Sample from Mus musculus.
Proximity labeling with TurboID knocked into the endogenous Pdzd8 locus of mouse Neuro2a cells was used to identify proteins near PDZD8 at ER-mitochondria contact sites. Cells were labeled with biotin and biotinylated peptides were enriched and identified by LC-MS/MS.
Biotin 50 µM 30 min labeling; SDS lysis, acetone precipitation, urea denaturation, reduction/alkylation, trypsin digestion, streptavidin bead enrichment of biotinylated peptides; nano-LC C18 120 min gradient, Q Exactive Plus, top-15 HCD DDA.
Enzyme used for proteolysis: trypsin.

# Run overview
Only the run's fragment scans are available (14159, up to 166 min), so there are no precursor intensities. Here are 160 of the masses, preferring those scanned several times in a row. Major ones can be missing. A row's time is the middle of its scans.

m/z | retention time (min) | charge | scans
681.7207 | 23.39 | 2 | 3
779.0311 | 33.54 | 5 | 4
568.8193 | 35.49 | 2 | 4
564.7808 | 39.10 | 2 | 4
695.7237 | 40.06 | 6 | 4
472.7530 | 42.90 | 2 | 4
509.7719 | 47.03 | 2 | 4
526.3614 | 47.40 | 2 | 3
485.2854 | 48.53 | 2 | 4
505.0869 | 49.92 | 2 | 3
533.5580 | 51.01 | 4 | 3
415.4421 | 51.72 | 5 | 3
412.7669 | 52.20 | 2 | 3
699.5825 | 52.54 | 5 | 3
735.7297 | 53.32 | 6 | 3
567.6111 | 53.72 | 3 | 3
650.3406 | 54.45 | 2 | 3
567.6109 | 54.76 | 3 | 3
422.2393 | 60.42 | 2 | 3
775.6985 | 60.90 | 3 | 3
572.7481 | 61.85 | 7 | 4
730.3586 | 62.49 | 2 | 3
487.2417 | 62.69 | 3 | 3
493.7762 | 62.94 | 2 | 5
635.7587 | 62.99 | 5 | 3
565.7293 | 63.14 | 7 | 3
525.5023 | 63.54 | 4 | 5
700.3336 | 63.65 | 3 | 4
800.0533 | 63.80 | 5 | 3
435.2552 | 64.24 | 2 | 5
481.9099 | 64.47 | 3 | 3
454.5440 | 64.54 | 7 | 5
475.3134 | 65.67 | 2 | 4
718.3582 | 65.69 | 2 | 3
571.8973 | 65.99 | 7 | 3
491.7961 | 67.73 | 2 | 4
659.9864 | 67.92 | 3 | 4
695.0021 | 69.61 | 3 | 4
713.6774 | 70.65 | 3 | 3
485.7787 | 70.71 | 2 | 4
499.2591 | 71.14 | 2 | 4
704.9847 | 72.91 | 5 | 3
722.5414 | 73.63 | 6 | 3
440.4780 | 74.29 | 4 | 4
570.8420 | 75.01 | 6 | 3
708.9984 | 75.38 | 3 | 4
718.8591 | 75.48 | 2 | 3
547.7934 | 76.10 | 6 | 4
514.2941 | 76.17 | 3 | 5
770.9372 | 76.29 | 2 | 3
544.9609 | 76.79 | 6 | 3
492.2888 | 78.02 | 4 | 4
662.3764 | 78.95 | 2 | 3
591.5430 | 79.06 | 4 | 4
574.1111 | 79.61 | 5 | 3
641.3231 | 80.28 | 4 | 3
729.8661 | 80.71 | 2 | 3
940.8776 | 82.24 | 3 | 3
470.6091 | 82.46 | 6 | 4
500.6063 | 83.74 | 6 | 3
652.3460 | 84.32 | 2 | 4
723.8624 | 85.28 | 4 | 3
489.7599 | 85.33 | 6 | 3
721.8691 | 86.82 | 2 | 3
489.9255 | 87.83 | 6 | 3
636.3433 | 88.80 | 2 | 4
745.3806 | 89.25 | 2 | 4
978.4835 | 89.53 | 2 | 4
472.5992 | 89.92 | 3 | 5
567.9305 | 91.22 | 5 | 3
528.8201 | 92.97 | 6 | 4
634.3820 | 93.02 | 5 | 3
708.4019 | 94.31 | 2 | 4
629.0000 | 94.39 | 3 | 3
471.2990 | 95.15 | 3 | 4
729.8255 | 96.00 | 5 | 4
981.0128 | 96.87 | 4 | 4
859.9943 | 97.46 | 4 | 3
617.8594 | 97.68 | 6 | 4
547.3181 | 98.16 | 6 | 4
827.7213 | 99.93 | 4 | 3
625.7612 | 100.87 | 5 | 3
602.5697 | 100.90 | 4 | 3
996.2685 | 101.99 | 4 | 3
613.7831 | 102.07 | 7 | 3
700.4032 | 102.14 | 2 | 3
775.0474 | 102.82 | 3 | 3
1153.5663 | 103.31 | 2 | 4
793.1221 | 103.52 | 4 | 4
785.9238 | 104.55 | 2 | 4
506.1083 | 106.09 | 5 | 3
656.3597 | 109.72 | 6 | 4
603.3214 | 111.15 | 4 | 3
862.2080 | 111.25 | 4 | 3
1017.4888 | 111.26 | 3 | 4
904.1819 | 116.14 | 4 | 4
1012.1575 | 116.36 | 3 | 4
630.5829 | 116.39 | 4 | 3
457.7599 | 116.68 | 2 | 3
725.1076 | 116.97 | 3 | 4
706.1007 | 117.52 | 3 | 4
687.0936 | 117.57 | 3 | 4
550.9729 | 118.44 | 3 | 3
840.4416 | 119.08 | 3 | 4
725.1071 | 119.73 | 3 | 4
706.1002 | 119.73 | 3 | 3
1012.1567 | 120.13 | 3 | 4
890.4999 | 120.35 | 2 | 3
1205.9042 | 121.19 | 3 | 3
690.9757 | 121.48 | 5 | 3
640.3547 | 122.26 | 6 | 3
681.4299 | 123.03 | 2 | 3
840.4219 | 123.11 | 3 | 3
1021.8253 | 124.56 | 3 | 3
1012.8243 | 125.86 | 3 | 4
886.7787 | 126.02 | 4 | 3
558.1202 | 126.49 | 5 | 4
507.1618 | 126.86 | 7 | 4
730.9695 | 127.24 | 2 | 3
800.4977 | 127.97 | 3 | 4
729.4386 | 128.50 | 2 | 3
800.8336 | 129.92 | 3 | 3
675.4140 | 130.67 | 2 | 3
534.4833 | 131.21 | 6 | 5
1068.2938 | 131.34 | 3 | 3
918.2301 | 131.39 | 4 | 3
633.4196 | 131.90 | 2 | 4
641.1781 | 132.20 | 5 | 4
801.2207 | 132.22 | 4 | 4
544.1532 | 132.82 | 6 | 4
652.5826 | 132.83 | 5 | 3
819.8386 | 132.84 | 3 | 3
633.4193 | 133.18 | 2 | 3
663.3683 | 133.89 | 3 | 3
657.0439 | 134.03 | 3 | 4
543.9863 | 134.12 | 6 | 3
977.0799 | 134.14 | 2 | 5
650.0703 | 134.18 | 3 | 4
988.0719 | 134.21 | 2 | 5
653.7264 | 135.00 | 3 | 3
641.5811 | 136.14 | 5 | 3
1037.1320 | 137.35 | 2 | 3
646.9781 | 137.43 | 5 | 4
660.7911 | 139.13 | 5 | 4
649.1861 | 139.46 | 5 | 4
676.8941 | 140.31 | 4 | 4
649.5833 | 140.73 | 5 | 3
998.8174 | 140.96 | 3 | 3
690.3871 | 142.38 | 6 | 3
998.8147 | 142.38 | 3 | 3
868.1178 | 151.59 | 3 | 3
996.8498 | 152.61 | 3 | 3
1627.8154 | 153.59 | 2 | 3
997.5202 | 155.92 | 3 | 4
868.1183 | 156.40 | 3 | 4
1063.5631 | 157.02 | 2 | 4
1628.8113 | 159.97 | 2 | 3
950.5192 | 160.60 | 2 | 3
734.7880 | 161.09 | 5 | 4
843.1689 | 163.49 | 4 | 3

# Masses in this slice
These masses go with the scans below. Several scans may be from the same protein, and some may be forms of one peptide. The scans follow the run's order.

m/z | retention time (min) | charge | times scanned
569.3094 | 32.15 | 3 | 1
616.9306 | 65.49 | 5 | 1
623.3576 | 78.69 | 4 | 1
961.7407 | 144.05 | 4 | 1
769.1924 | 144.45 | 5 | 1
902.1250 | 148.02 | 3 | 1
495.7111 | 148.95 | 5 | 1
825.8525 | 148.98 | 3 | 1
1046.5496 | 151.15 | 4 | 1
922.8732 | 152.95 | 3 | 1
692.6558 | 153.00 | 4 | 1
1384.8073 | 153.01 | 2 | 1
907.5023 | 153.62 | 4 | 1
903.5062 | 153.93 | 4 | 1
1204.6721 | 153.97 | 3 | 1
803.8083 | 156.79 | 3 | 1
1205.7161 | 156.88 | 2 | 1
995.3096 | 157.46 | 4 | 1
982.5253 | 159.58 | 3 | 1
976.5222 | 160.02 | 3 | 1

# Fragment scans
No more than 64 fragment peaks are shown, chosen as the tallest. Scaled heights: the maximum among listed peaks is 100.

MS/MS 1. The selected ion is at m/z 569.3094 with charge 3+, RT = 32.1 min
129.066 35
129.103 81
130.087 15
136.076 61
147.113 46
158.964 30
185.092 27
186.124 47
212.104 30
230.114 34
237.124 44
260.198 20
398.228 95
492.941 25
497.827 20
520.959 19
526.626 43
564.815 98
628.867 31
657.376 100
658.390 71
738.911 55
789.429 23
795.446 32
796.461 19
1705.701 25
Ion assignments: 147.113 y1, 260.198 y2, 658.390 y6, 795.446 y7, 398.228 y7²⁺, 564.815 y10²⁺, 628.867 y11²⁺, 657.376 y12²⁺, 738.911 y13²⁺, 492.941 y13³⁺, 789.429 y14²⁺, 526.626 y14³⁺, 129.066 b2, 230.114 b3, 129.103 y1-H2O, 130.087 y1-NH3, 212.104 b3-H2O, 186.124 internal GK, 136.076 imm. Y
Possible identities:
1. GATYGKPVHHGVNQLK: near certain

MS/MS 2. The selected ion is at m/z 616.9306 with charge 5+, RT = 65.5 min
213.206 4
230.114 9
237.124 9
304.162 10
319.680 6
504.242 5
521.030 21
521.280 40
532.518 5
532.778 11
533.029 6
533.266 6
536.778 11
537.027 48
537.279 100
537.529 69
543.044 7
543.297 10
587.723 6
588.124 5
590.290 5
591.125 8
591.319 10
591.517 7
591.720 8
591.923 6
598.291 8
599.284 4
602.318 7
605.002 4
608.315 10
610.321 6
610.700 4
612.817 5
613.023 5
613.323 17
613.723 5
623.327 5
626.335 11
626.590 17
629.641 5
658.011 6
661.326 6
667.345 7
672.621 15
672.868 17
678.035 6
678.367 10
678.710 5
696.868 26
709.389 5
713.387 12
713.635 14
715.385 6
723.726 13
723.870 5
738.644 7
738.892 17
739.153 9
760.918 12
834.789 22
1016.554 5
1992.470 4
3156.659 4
Ion assignments: 304.162 y2, 504.242 y4, 623.327 y11²⁺, 696.868 y12²⁺, 760.918 y13²⁺, 1016.554 y18²⁺, 678.035 y18³⁺, 723.726 y19³⁺, 834.789 y22³⁺, 230.114 b3, 723.870 b14²⁺, 613.323 prec-NH3⁵⁺, 678.367 y18³⁺ iso1
Possible identities:
1. GATYGKPVHHGVNQLKFARSLQSVAEER selected as M+1: very likely

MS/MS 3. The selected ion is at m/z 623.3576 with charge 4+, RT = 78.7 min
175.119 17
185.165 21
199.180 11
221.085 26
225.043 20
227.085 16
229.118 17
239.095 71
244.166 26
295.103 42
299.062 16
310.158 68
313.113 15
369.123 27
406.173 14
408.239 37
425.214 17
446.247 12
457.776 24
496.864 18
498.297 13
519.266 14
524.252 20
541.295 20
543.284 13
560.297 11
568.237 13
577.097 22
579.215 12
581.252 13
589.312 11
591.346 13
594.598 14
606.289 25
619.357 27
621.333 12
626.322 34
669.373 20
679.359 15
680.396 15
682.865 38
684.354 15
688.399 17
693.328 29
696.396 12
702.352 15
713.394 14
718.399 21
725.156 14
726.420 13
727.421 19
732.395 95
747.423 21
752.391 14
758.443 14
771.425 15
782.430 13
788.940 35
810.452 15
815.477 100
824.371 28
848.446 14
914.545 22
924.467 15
Ion assignments: 244.166 y2, 815.477 y8, 408.239 y8²⁺, 914.545 y9, 457.776 y9²⁺, 688.399 y19³⁺, 594.598 y22⁴⁺, 543.284 b5, 626.322 b11²⁺, 682.865 b12²⁺, 732.395 b13²⁺, 788.940 b14²⁺, 560.297 b10-NH3²⁺
Possible identities:
1. DAKLDKSQIHDIVLVGGSTRIPK: very likely

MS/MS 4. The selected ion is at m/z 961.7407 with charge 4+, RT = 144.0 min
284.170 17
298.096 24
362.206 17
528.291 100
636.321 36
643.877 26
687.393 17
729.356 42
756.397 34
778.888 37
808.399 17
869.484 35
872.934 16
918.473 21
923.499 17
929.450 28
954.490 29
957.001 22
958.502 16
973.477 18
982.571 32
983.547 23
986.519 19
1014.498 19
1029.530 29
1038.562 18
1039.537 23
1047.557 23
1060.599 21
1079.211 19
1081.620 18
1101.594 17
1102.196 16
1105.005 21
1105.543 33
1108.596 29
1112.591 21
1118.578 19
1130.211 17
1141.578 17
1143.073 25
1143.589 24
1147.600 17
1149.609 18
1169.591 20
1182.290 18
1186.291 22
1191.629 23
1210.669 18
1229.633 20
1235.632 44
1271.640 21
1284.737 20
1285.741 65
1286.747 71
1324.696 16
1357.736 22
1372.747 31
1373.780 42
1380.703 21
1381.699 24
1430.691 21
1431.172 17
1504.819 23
Ion assignments: 284.170 y2, 528.291 y4, 756.397 y6, 869.484 y7, 982.571 y8, 1081.620 y9, 1210.669 y10, 1357.736 y11, 1504.819 y12, 1143.073 y19²⁺, 298.096 b2, 1271.640 b11, 636.321 b11²⁺, 729.356 b12²⁺, 778.888 b13²⁺, 929.450 b16²⁺, 1105.005 b19²⁺, 1105.543 y18-H2O²⁺
Possible identities:
1. HC(+57.02)GALRVLNSYWVGEDSTYKFFEVILIDPFHK selected as M+3: very likely

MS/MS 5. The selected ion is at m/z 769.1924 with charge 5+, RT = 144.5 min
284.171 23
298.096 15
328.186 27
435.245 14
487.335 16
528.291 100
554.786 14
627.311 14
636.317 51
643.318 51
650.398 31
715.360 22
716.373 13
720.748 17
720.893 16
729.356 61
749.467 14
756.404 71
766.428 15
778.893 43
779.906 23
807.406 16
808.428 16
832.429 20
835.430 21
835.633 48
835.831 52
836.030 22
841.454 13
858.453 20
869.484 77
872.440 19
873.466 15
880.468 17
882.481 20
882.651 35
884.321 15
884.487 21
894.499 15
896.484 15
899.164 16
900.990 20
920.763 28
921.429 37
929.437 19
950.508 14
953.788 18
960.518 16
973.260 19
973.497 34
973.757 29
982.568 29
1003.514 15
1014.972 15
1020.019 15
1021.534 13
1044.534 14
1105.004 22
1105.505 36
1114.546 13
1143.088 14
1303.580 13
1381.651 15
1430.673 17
Ion assignments: 284.171 y2, 528.291 y4, 643.318 y5, 756.404 y6, 869.484 y7, 435.245 y7²⁺, 982.568 y8, 298.096 b2, 1021.534 b9, 554.786 b10²⁺, 636.317 b11²⁺, 729.356 b12²⁺, 778.893 b13²⁺, 807.406 b14²⁺, 929.437 b16²⁺, 1105.004 b19²⁺, 920.763 b23³⁺, 953.788 b24³⁺, 1003.514 b9-H2O, 627.311 b11-H2O²⁺, 1105.505 b19²⁺ iso1
Possible identities:
1. HC(+57.02)GALRVLNSYWVGEDSTYKFFEVILIDPFHK selected as M+1: near certain

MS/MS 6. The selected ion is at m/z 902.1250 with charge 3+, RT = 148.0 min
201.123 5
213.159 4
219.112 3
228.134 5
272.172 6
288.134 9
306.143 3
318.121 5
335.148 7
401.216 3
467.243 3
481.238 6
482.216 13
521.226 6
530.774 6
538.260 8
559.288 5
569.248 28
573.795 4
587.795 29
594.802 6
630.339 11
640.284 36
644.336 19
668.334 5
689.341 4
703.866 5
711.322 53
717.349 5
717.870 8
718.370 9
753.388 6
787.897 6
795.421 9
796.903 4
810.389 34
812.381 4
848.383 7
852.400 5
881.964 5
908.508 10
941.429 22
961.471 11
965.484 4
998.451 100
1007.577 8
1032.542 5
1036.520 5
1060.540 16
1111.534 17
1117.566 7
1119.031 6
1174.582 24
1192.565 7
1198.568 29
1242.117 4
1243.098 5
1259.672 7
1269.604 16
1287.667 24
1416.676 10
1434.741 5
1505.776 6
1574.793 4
Ion assignments: 335.148 y2, 482.216 y3, 569.248 y4, 640.284 y5, 711.322 y6, 810.389 y7, 941.429 y8, 998.451 y9, 1111.534 y10, 1198.568 y11, 1269.604 y12, 1416.676 y13, 521.226 b4, 717.349 b6, 848.383 b7, 961.471 b8, 481.238 b8²⁺, 1060.540 b9, 530.774 b9²⁺, 1117.566 b10, 559.288 b10²⁺, 1174.582 b11, 587.795 b11²⁺, 1287.667 b12, 644.336 b12²⁺, 1434.741 b13, 717.870 b13²⁺, 1505.776 b14, 753.388 b14²⁺, 796.903 b15²⁺, 881.964 b17²⁺, 318.121 y2-NH3, 1574.793 b15-H2O, 787.897 b15-H2O²⁺, 1032.542 a9, 1259.672 a12, 201.123 internal SL, 213.159 internal LV, 219.112 internal FA, 228.134 internal GGL, 288.134 internal FAS-H2O, 306.143 internal FAS, 718.370 b13²⁺ iso1
Possible identities:
1. FGC(+57.02)RPVMLVGGLFASLGMVAASFC(+57.02)R selected as M+1: near certain

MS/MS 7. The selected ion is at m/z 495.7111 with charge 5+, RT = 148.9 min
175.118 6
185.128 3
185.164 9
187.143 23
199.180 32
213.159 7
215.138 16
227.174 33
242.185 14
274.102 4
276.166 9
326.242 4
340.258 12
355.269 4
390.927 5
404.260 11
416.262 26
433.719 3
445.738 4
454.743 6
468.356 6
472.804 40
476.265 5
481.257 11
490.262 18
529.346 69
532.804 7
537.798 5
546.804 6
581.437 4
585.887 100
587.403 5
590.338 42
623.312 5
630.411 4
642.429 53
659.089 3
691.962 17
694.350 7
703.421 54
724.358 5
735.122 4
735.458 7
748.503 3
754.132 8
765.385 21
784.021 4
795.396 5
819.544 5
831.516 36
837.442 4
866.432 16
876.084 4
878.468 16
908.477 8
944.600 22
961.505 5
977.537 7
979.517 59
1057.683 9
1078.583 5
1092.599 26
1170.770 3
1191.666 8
Ion assignments: 175.118 y1, 276.166 y2, 404.260 y3, 590.338 y4, 703.421 y5, 831.516 y6, 416.262 y6²⁺, 944.600 y7, 472.804 y7²⁺, 1057.683 y8, 529.346 y8²⁺, 1170.770 y9, 585.887 y9²⁺, 390.927 y9³⁺, 642.429 y10²⁺, 691.962 y11²⁺, 748.503 y12²⁺, 784.021 y13²⁺, 819.544 y14²⁺, 876.084 y15²⁺, 659.089 y17³⁺, 735.122 y19³⁺, 754.132 y20³⁺, 215.138 b2, 724.358 b7, 837.442 b8, 908.477 b9, 454.743 b9²⁺, 979.517 b10, 490.262 b10²⁺, 1092.599 b11, 546.804 b11²⁺, 1191.666 b12, 445.738 b9-H2O²⁺, 961.505 b10-H2O, 481.257 b10-H2O²⁺, 537.798 b11-H2O²⁺, 187.143 a2, 185.128 internal LA, 185.164 internal IV-CO, 199.180 internal IL-CO, 213.159 internal IV, 227.174 internal IL, 242.185 internal LK, 274.102 internal TGD, 326.242 internal IVI, 340.258 internal ILL, 355.269 internal LLK, 468.356 internal LLLK, 735.458 y19³⁺ iso1
Possible identities:
1. LTGDLSHLAAIVILLLKIWKTR: near certain

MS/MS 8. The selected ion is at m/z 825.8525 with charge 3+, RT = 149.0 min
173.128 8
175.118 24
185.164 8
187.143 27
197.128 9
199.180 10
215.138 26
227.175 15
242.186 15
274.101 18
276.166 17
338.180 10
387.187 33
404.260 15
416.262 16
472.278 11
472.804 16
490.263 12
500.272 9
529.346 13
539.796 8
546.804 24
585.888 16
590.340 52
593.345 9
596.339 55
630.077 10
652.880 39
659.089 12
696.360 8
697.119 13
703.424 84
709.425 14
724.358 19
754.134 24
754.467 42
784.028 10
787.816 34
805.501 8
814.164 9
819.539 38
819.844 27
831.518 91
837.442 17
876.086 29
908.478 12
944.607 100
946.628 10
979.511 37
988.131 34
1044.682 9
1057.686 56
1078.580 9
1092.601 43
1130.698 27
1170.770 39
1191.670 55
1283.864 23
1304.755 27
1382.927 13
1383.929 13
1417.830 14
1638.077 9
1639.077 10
Ion assignments: 175.118 y1, 276.166 y2, 404.260 y3, 590.340 y4, 703.424 y5, 831.518 y6, 416.262 y6²⁺, 944.607 y7, 472.804 y7²⁺, 1057.686 y8, 529.346 y8²⁺, 1170.770 y9, 585.888 y9²⁺, 1283.864 y10, 1382.927 y11, 784.028 y13²⁺, 1638.077 y14, 819.539 y14²⁺, 876.086 y15²⁺, 988.131 y17²⁺, 1130.698 y20²⁺, 754.134 y20³⁺, 787.816 y21³⁺, 215.138 b2, 387.187 b4, 500.272 b5, 724.358 b7, 837.442 b8, 908.478 b9, 979.511 b10, 490.263 b10²⁺, 1092.601 b11, 546.804 b11²⁺, 1191.670 b12, 596.339 b12²⁺, 1304.755 b13, 652.880 b13²⁺, 1417.830 b14, 709.425 b14²⁺, 197.128 b2-H2O, 187.143 a2, 472.278 a5, 199.180 internal IL-CO, 227.175 internal IL, 242.186 internal LK, 274.101 internal TGD, 338.180 internal LSH, 754.467 y20³⁺ iso1, 1383.929 y11 iso1, 1639.077 y14 iso1
Possible identities:
1. LTGDLSHLAAIVILLLKIWKTR selected as M+1: near certain

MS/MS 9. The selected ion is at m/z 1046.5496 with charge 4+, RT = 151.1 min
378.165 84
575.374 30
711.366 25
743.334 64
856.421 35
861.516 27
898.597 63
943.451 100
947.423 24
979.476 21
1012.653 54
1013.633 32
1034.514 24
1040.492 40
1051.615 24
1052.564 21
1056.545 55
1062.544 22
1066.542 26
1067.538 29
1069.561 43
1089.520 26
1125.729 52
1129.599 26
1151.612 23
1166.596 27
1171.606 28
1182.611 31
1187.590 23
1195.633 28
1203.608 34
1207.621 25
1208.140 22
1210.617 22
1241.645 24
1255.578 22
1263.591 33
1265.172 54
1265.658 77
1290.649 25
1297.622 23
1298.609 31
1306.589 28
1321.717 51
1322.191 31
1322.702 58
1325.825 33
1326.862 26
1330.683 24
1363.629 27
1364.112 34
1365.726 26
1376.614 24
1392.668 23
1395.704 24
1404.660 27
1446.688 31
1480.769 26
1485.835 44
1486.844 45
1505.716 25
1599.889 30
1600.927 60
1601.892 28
Ion assignments: 743.334 y6, 856.421 y7, 943.451 y8, 1056.545 y9, 1203.608 y10, 1290.649 y11, 1089.520 b11, 1069.561 b20²⁺, 1265.172 b23²⁺, 1321.717 b24²⁺, 1265.658 y21-H2O²⁺, 1480.769 b27-NH3²⁺
Possible identities:
1. SC(+57.02)AGISGKSQLLFALVFTTRYLDLFTSFISLYNTSMK selected as M+3: likely
2. SC(+57.02)AGISGKSQ(+0.98)LLFALVFTTRYLDLFTSFISLYNTSMK selected as M+2: long shot
Either deamidation, or the instrument picked a heavier isotope.

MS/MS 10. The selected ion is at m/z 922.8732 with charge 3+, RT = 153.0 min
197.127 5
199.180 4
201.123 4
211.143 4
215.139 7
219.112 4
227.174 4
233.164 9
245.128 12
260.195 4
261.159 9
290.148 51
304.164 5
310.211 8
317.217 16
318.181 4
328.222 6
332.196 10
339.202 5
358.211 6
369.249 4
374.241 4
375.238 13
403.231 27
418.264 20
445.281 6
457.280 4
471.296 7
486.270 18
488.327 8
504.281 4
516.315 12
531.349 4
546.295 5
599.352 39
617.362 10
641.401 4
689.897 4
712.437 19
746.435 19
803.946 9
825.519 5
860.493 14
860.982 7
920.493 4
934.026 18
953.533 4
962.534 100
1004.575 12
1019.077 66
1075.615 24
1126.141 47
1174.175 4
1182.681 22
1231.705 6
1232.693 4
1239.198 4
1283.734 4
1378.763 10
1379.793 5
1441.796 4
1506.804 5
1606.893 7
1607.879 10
Ion assignments: 260.195 y2, 317.217 y3, 418.264 y4, 531.349 y5, 1004.575 y10, 1231.705 y12, 689.897 y13²⁺, 746.435 y14²⁺, 803.946 y15²⁺, 860.493 y16²⁺, 934.026 y17²⁺, 962.534 y18²⁺, 1019.077 y19²⁺, 1075.615 y20²⁺, 1126.141 y21²⁺, 1182.681 y22²⁺, 290.148 b3, 403.231 b4, 516.315 b5, 617.362 b6, 201.123 y4-NH3²⁺, 953.533 y18-H2O²⁺, 1174.175 y22-NH3²⁺, 599.352 b6-H2O, 712.437 b7-H2O, 825.519 b8-H2O, 375.238 a4, 197.127 internal LT-H2O, 199.180 internal LL-CO, 215.139 internal LT, 219.112 internal AF, 227.174 internal LL, 233.164 internal FL-CO, 261.159 internal FL, 310.211 internal LLT-H2O, 318.181 internal LGF, 328.222 internal LLT, 332.196 internal AFL, 374.241 internal FLL, 445.281 internal AFLL
Possible identities:
1. AAFLLTILGFIDIFARPTAGFITGLK: near certain

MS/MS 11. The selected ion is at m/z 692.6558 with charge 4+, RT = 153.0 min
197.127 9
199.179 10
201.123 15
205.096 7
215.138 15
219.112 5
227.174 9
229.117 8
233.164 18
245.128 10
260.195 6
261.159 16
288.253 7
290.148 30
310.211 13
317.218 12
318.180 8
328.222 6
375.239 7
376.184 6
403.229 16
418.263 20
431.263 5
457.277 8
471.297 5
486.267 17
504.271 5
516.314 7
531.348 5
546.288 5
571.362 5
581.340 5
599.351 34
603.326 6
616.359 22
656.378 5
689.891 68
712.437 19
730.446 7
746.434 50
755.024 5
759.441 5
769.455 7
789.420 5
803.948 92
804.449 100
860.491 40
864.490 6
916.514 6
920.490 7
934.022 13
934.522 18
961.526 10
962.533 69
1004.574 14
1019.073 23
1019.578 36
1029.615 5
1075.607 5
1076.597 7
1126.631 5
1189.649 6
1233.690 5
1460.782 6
Ion assignments: 260.195 y2, 317.218 y3, 418.263 y4, 531.348 y5, 1004.574 y10, 616.359 y12²⁺, 689.891 y13²⁺, 746.434 y14²⁺, 803.948 y15²⁺, 860.491 y16²⁺, 934.022 y17²⁺, 962.533 y18²⁺, 1019.073 y19²⁺, 1075.607 y20²⁺, 290.148 b3, 403.229 b4, 516.314 b5, 730.446 b7, 201.123 y4-NH3²⁺, 599.351 b6-H2O, 712.437 b7-H2O, 1029.615 b10-H2O, 375.239 a4, 197.127 internal LT-H2O, 199.179 internal LL-CO, 205.096 internal GF, 215.138 internal LT, 219.112 internal AF, 227.174 internal LL, 229.117 internal ID, 233.164 internal FL-CO, 261.159 internal FL, 310.211 internal LLT-H2O, 318.180 internal LGF, 328.222 internal LLT, 376.184 internal FID, 431.263 internal ILGF, 804.449 y15²⁺ iso1, 934.522 y17²⁺ iso1, 1019.578 y19²⁺ iso1
Possible identities:
1. AAFLLTILGFIDIFARPTAGFITGLK selected as M+1: near certain

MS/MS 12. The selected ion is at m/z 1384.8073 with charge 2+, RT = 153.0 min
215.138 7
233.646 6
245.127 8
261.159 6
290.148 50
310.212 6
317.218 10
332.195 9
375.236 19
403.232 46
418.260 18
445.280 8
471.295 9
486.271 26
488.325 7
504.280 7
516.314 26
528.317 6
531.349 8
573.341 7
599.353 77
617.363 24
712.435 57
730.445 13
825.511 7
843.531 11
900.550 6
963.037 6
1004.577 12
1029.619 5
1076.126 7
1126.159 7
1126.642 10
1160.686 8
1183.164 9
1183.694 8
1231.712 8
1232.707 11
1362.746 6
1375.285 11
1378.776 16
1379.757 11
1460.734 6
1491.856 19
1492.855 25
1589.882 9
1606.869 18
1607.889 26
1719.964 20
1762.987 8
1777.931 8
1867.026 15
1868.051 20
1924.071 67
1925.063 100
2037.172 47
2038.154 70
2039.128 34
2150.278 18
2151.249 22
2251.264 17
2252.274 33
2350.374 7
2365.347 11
Ion assignments: 317.218 y3, 418.260 y4, 531.349 y5, 1004.577 y10, 1231.712 y12, 1378.776 y13, 1491.856 y14, 1606.869 y15, 1719.964 y16, 1867.026 y17, 1924.071 y18, 2037.172 y19, 2251.264 y21, 1126.159 y21²⁺, 290.148 b3, 403.232 b4, 516.314 b5, 617.363 b6, 730.445 b7, 843.531 b8, 900.550 b9, 1160.686 b11, 1762.987 b16, 1589.882 y15-NH3, 599.353 b6-H2O, 712.435 b7-H2O, 825.511 b8-H2O, 1029.619 b10-H2O, 375.236 a4, 1375.285 prec-NH3²⁺, 215.138 internal LT, 261.159 internal FL, 332.195 internal AFL, 445.280 internal AFLL, 1232.707 y12 iso1, 1492.855 y14 iso1, 1925.063 y18 iso1, 2252.274 y21 iso1
Possible identities:
1. AAFLLTILGFIDIFARPTAGFITGLK selected as M+2: near certain

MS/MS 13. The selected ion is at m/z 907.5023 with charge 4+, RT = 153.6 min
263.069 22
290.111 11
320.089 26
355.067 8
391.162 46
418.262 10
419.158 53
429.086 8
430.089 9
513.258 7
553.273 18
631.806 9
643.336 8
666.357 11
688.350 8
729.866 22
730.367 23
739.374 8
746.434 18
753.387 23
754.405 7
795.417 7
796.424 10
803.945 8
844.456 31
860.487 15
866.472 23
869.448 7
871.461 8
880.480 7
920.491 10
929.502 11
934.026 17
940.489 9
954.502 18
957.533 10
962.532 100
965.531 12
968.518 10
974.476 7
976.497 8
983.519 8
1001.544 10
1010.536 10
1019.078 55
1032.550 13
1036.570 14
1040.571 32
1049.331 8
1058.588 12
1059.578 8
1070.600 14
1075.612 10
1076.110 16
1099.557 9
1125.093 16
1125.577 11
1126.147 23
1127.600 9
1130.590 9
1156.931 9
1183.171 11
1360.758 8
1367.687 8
Ion assignments: 418.262 y4, 746.434 y14²⁺, 803.945 y15²⁺, 860.487 y16²⁺, 934.026 y17²⁺, 962.532 y18²⁺, 1019.078 y19²⁺, 1075.612 y20²⁺, 1126.147 y21²⁺, 263.069 b2, 320.089 b3, 419.158 b4, 631.806 b12²⁺, 688.350 b13²⁺, 795.417 b15²⁺, 880.480 b17²⁺, 1010.536 b19²⁺, 983.519 b28³⁺, 1032.550 b29³⁺, 1360.758 y13-H2O, 729.866 b14-H2O²⁺, 730.367 b14-NH3²⁺, 871.461 b17-H2O²⁺, 1001.544 b19-H2O²⁺, 391.162 a4, 1076.110 y20²⁺ iso1
Possible identities:
1. DM(+15.99)GVPDTKAAFLLTILGFIDIFARPTAGFITGLK selected as M+1: very likely

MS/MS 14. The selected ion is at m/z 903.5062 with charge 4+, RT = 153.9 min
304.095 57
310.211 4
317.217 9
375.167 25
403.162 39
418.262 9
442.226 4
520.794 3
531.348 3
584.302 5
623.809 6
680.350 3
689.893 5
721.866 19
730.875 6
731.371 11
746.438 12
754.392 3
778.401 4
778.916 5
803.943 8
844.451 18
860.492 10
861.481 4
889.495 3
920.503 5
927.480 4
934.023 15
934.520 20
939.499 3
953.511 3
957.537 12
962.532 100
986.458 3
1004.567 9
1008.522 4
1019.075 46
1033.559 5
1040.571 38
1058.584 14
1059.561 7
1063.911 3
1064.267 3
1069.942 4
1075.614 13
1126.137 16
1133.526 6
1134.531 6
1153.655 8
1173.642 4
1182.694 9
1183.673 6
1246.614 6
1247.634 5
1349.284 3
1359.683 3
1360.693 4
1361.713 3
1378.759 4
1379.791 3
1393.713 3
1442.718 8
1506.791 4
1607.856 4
Ion assignments: 317.217 y3, 418.262 y4, 531.348 y5, 1004.567 y10, 1378.759 y13, 689.893 y13²⁺, 746.438 y14²⁺, 803.943 y15²⁺, 860.492 y16²⁺, 934.023 y17²⁺, 962.532 y18²⁺, 1019.075 y19²⁺, 1075.614 y20²⁺, 1126.137 y21²⁺, 1182.694 y22²⁺, 1069.942 y30³⁺, 304.095 b3, 403.162 b4, 986.458 b10, 1133.526 b11, 1246.614 b12, 623.809 b12²⁺, 1359.683 b13, 680.350 b13²⁺, 730.875 b14²⁺, 1442.718 b14-H2O, 721.866 b14-H2O²⁺, 778.401 b15-H2O²⁺, 375.167 a4, 442.226 internal PDTK, 584.302 internal PDTKAA, 731.371 b14²⁺ iso1, 934.520 y17²⁺ iso1, 1134.531 b11 iso1, 1360.693 b13 iso1
Possible identities:
1. DMGVPDTKAAFLLTILGFIDIFARPTAGFITGLK selected as M+1: near certain

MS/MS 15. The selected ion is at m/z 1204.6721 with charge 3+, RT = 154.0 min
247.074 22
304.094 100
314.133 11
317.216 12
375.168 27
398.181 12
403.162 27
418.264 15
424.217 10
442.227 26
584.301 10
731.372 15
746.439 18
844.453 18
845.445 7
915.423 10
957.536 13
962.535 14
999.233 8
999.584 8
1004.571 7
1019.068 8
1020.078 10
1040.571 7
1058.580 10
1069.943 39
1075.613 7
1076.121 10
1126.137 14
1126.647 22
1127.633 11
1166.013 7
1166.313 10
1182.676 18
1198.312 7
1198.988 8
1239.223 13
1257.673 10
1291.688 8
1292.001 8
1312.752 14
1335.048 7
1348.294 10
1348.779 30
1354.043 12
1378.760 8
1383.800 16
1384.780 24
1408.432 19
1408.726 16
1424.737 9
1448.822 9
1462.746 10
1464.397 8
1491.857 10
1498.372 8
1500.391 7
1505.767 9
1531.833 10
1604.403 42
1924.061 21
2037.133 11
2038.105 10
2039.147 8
Ion assignments: 317.216 y3, 418.264 y4, 1004.571 y10, 1378.760 y13, 1491.857 y14, 746.439 y14²⁺, 1924.061 y18, 962.535 y18²⁺, 2037.133 y19, 1019.068 y19²⁺, 1075.613 y20²⁺, 1126.137 y21²⁺, 1182.676 y22²⁺, 1239.223 y23²⁺, 1312.752 y24²⁺, 1348.294 y25²⁺, 1383.800 y26²⁺, 1498.372 y28²⁺, 1604.403 y30²⁺, 247.074 b2, 304.094 b3, 403.162 b4, 915.423 b9, 375.168 a4, 1198.312 prec-NH3³⁺, 314.133 internal PDT, 442.227 internal PDTK, 584.301 internal PDTKAA, 1076.121 y20²⁺ iso1, 1126.647 y21²⁺ iso1
Possible identities:
1. DMGVPDTKAAFLLTILGFIDIFARPTAGFITGLK selected as M+2: near certain

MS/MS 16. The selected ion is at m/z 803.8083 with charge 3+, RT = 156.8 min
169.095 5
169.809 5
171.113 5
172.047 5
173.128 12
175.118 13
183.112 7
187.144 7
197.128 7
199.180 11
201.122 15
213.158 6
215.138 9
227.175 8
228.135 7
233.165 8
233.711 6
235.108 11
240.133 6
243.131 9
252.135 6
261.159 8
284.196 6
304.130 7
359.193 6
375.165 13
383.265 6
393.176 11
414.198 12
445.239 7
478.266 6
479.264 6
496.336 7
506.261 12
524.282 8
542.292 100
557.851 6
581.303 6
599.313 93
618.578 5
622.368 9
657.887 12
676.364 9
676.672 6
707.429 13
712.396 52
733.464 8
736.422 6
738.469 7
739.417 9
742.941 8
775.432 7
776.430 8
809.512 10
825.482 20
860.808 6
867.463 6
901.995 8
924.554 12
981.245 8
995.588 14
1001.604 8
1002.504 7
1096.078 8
Ion assignments: 261.159 y3, 445.239 y5, 542.292 y6, 599.313 y7, 712.396 y8, 825.482 y9, 924.554 y10, 995.588 y11, 235.108 b2, 393.176 b4, 506.261 b5, 676.364 b7, 775.432 b8, 1001.604 b10, 524.282 y6-H2O, 581.303 y7-H2O, 304.130 b3-H2O, 375.165 b4-H2O, 478.266 a5, 171.113 internal IG, 199.180 internal LL-CO, 213.158 internal LV, 215.138 internal LE-CO, 227.175 internal LL, 243.131 internal LE, 252.135 internal GPP, 284.196 internal IGL, 359.193 internal SSAI, 383.265 internal IGLV, 776.430 b8 iso1
Possible identities:
1. FSSAIGLVLLLEAVAVLIGPPSGGK selected as M+1: near certain

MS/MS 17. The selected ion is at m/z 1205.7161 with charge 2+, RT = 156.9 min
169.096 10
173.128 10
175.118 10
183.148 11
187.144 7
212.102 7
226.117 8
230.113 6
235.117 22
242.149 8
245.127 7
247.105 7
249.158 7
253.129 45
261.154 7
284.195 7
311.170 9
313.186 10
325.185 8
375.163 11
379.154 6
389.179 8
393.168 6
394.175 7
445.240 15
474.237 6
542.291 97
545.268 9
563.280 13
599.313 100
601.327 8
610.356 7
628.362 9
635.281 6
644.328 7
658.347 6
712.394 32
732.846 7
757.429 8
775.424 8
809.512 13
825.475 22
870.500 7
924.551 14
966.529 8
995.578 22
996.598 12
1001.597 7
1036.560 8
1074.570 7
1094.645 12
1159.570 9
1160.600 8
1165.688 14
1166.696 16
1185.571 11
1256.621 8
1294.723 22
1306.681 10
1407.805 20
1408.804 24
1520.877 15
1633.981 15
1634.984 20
Ion assignments: 261.154 y3, 445.240 y5, 542.291 y6, 599.313 y7, 712.394 y8, 825.475 y9, 924.551 y10, 995.578 y11, 1094.645 y12, 1165.688 y13, 1294.723 y14, 1407.805 y15, 1520.877 y16, 1633.981 y17, 393.168 b4, 563.280 b6, 775.424 b8, 1001.597 b10, 375.163 b4-H2O, 545.268 b6-H2O, 658.347 b7-H2O, 757.429 b8-H2O, 870.500 b9-H2O, 242.149 internal AIG, 284.195 internal IGL, 1166.696 y13 iso1, 1408.804 y15 iso1, 1634.984 y17 iso1
Possible identities:
1. FSSAIGLVLLLEAVAVLIGPPSGGK selected as M+2: near certain

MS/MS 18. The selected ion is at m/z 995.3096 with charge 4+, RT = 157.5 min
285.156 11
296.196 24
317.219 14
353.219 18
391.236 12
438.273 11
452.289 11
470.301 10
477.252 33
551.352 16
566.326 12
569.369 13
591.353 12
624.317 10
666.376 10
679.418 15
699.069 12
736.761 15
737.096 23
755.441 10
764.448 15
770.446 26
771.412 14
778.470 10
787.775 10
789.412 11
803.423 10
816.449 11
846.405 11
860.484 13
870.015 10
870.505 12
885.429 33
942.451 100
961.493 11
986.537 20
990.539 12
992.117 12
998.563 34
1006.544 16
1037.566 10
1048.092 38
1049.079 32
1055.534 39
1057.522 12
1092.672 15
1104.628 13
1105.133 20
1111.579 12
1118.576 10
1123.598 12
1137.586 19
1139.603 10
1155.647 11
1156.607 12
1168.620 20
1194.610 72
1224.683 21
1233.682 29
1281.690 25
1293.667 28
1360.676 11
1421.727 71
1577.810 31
Ion assignments: 317.219 y3, 477.252 y4, 624.317 y5, 885.429 y7, 942.451 y8, 1055.534 y9, 1168.620 y10, 1281.690 y11, 870.015 b15²⁺, 998.563 b18²⁺, 1048.092 b19²⁺, 699.069 b19³⁺, 1104.628 b20²⁺, 736.761 b20³⁺, 770.446 b21³⁺, 1233.682 b23-NH3²⁺, 285.156 internal LGN, 391.236 internal KVY, 737.096 b20³⁺ iso1, 1105.133 b20²⁺ iso1
Possible identities:
1. LLDATKVYKYVFILAGAEVLTSSLVLLLGNFFC(+57.02)IGK selected as M+2: very likely

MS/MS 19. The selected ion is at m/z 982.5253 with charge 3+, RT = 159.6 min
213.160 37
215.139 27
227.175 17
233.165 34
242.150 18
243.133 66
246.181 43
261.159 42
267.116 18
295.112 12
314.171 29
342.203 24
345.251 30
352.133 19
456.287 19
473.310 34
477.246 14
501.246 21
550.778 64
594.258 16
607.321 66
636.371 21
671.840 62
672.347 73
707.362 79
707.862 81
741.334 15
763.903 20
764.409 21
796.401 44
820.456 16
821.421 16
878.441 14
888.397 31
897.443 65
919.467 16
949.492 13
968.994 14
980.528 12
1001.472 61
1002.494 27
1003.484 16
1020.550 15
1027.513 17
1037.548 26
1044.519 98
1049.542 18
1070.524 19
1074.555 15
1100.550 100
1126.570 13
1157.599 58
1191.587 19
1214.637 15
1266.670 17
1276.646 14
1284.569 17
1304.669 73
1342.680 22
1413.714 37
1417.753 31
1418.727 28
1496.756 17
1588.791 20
Ion assignments: 246.181 y2, 345.251 y3, 473.310 y4, 636.371 y5, 796.401 y6, 897.443 y7, 1044.519 y8, 1157.599 y9, 1304.669 y10, 1417.753 y11, 295.112 b2, 352.133 b3, 594.258 b5, 741.334 b6, 888.397 b7, 1001.472 b8, 1100.550 b9, 1342.680 b11, 1413.714 b12, 456.287 y4-NH3, 267.116 a2, 213.160 internal LV, 215.139 internal LE-CO, 227.175 internal LL, 233.165 internal FL-CO, 243.133 internal LE, 261.159 internal FL, 314.171 internal LEA, 342.203 internal VLE
Possible identities:
1. M(+15.99)FGLEFFLVLEALLFLFTC(+57.02)YQVVK selected as M+2: near certain

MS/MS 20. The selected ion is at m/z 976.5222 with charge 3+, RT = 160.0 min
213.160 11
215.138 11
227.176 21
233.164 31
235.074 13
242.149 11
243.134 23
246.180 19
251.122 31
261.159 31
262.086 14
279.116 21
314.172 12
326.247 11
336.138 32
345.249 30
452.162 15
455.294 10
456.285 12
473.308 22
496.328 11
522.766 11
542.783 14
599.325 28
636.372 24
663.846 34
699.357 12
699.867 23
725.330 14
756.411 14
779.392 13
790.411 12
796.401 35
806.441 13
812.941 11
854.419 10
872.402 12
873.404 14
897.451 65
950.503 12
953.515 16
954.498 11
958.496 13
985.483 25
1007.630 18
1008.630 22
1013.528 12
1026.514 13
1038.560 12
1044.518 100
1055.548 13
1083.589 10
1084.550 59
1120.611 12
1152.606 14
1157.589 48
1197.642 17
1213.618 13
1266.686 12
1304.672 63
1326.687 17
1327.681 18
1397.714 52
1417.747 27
Ion assignments: 246.180 y2, 345.249 y3, 473.308 y4, 636.372 y5, 796.401 y6, 897.451 y7, 1044.518 y8, 522.766 y8²⁺, 1157.589 y9, 1304.672 y10, 1417.747 y11, 279.116 b2, 336.138 b3, 725.330 b6, 872.402 b7, 985.483 b8, 1084.550 b9, 1197.642 b10, 1326.687 b11, 1397.714 b12, 455.294 y4-H2O, 456.285 y4-NH3, 1026.514 y8-H2O, 251.122 a2, 213.160 internal LV, 215.138 internal LE-CO, 227.176 internal LL, 233.164 internal FL-CO, 243.134 internal LE, 261.159 internal FL, 262.086 internal TC(+57.02), 314.172 internal LEA, 452.162 internal C(+57.02)YQ, 1327.681 b11 iso1
Possible identities:
1. MFGLEFFLVLEALLFLFTC(+57.02)YQVVK: near certain

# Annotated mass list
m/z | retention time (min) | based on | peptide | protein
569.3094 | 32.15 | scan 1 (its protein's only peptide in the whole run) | GATYGKPVHHGVNQLK | Rpl15 (rests on one peptide)
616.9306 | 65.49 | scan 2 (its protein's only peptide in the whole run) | GATYGKPVHHGVNQLKFARSLQSVAEER selected as M+1 | Rpl15 (rests on one peptide)
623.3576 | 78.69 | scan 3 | DAKLDKSQIHDIVLVGGSTRIPK | Hspa8
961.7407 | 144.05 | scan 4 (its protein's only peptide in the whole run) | HC(+57.02)GALRVLNSYWVGEDSTYKFFEVILIDPFHK selected as M+3 | Rpl15 (rests on one peptide)
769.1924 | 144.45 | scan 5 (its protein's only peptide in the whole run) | HC(+57.02)GALRVLNSYWVGEDSTYKFFEVILIDPFHK selected as M+1 | Rpl15 (rests on one peptide)
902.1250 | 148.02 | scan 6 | FGC(+57.02)RPVMLVGGLFASLGMVAASFC(+57.02)R selected as M+1 | Slc16a3
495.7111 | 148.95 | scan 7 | LTGDLSHLAAIVILLLKIWKTR | Kdelr2
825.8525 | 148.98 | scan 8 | LTGDLSHLAAIVILLLKIWKTR selected as M+1 | Kdelr2
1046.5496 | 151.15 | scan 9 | SC(+57.02)AGISGKSQLLFALVFTTRYLDLFTSFISLYNTSMK selected as M+3 (uncertain) | Kdelr2
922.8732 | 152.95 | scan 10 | AAFLLTILGFIDIFARPTAGFITGLK | Slc16a3
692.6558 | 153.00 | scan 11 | AAFLLTILGFIDIFARPTAGFITGLK selected as M+1 | Slc16a3
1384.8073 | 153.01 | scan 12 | AAFLLTILGFIDIFARPTAGFITGLK selected as M+2 | Slc16a3
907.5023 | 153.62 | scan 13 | DM(+15.99)GVPDTKAAFLLTILGFIDIFARPTAGFITGLK selected as M+1 | Slc16a3
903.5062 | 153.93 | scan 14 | DMGVPDTKAAFLLTILGFIDIFARPTAGFITGLK selected as M+1 | Slc16a3
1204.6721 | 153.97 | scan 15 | DMGVPDTKAAFLLTILGFIDIFARPTAGFITGLK selected as M+2 | Slc16a3
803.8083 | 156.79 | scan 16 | FSSAIGLVLLLEAVAVLIGPPSGGK selected as M+1 | Slc16a3
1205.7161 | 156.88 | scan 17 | FSSAIGLVLLLEAVAVLIGPPSGGK selected as M+2 | Slc16a3
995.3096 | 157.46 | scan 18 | LLDATKVYKYVFILAGAEVLTSSLVLLLGNFFC(+57.02)IGK selected as M+2 | Slc16a3
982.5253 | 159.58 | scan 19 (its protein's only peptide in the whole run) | M(+15.99)FGLEFFLVLEALLFLFTC(+57.02)YQVVK selected as M+2 | Iap (rests on one peptide)
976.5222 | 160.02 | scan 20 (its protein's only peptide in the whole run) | MFGLEFFLVLEALLFLFTC(+57.02)YQVVK | Iap (rests on one peptide)

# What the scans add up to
- Scans 1, 2, 4 and 5: 3 peptides of Large ribosomal subunit protein eL15 (Rpl15, Q9CZM2). These scans cover residues 78-105 and 109-140 of its 204 residues.
- Scans 6, 10, 11, 12, 13, 14, 15, 16, 17 and 18: 5 peptides of Monocarboxylate transporter 4 (Slc16a3, P57787). These scans cover residues 85-109, 259-292 and 356-416 of its 470 residues.
- Scans 7, 8 and 9: 2 peptides of ER lumen protein-retaining receptor 2 (Kdelr2, Q9CQM2). These scans cover residues 6-64 of its 212 residues.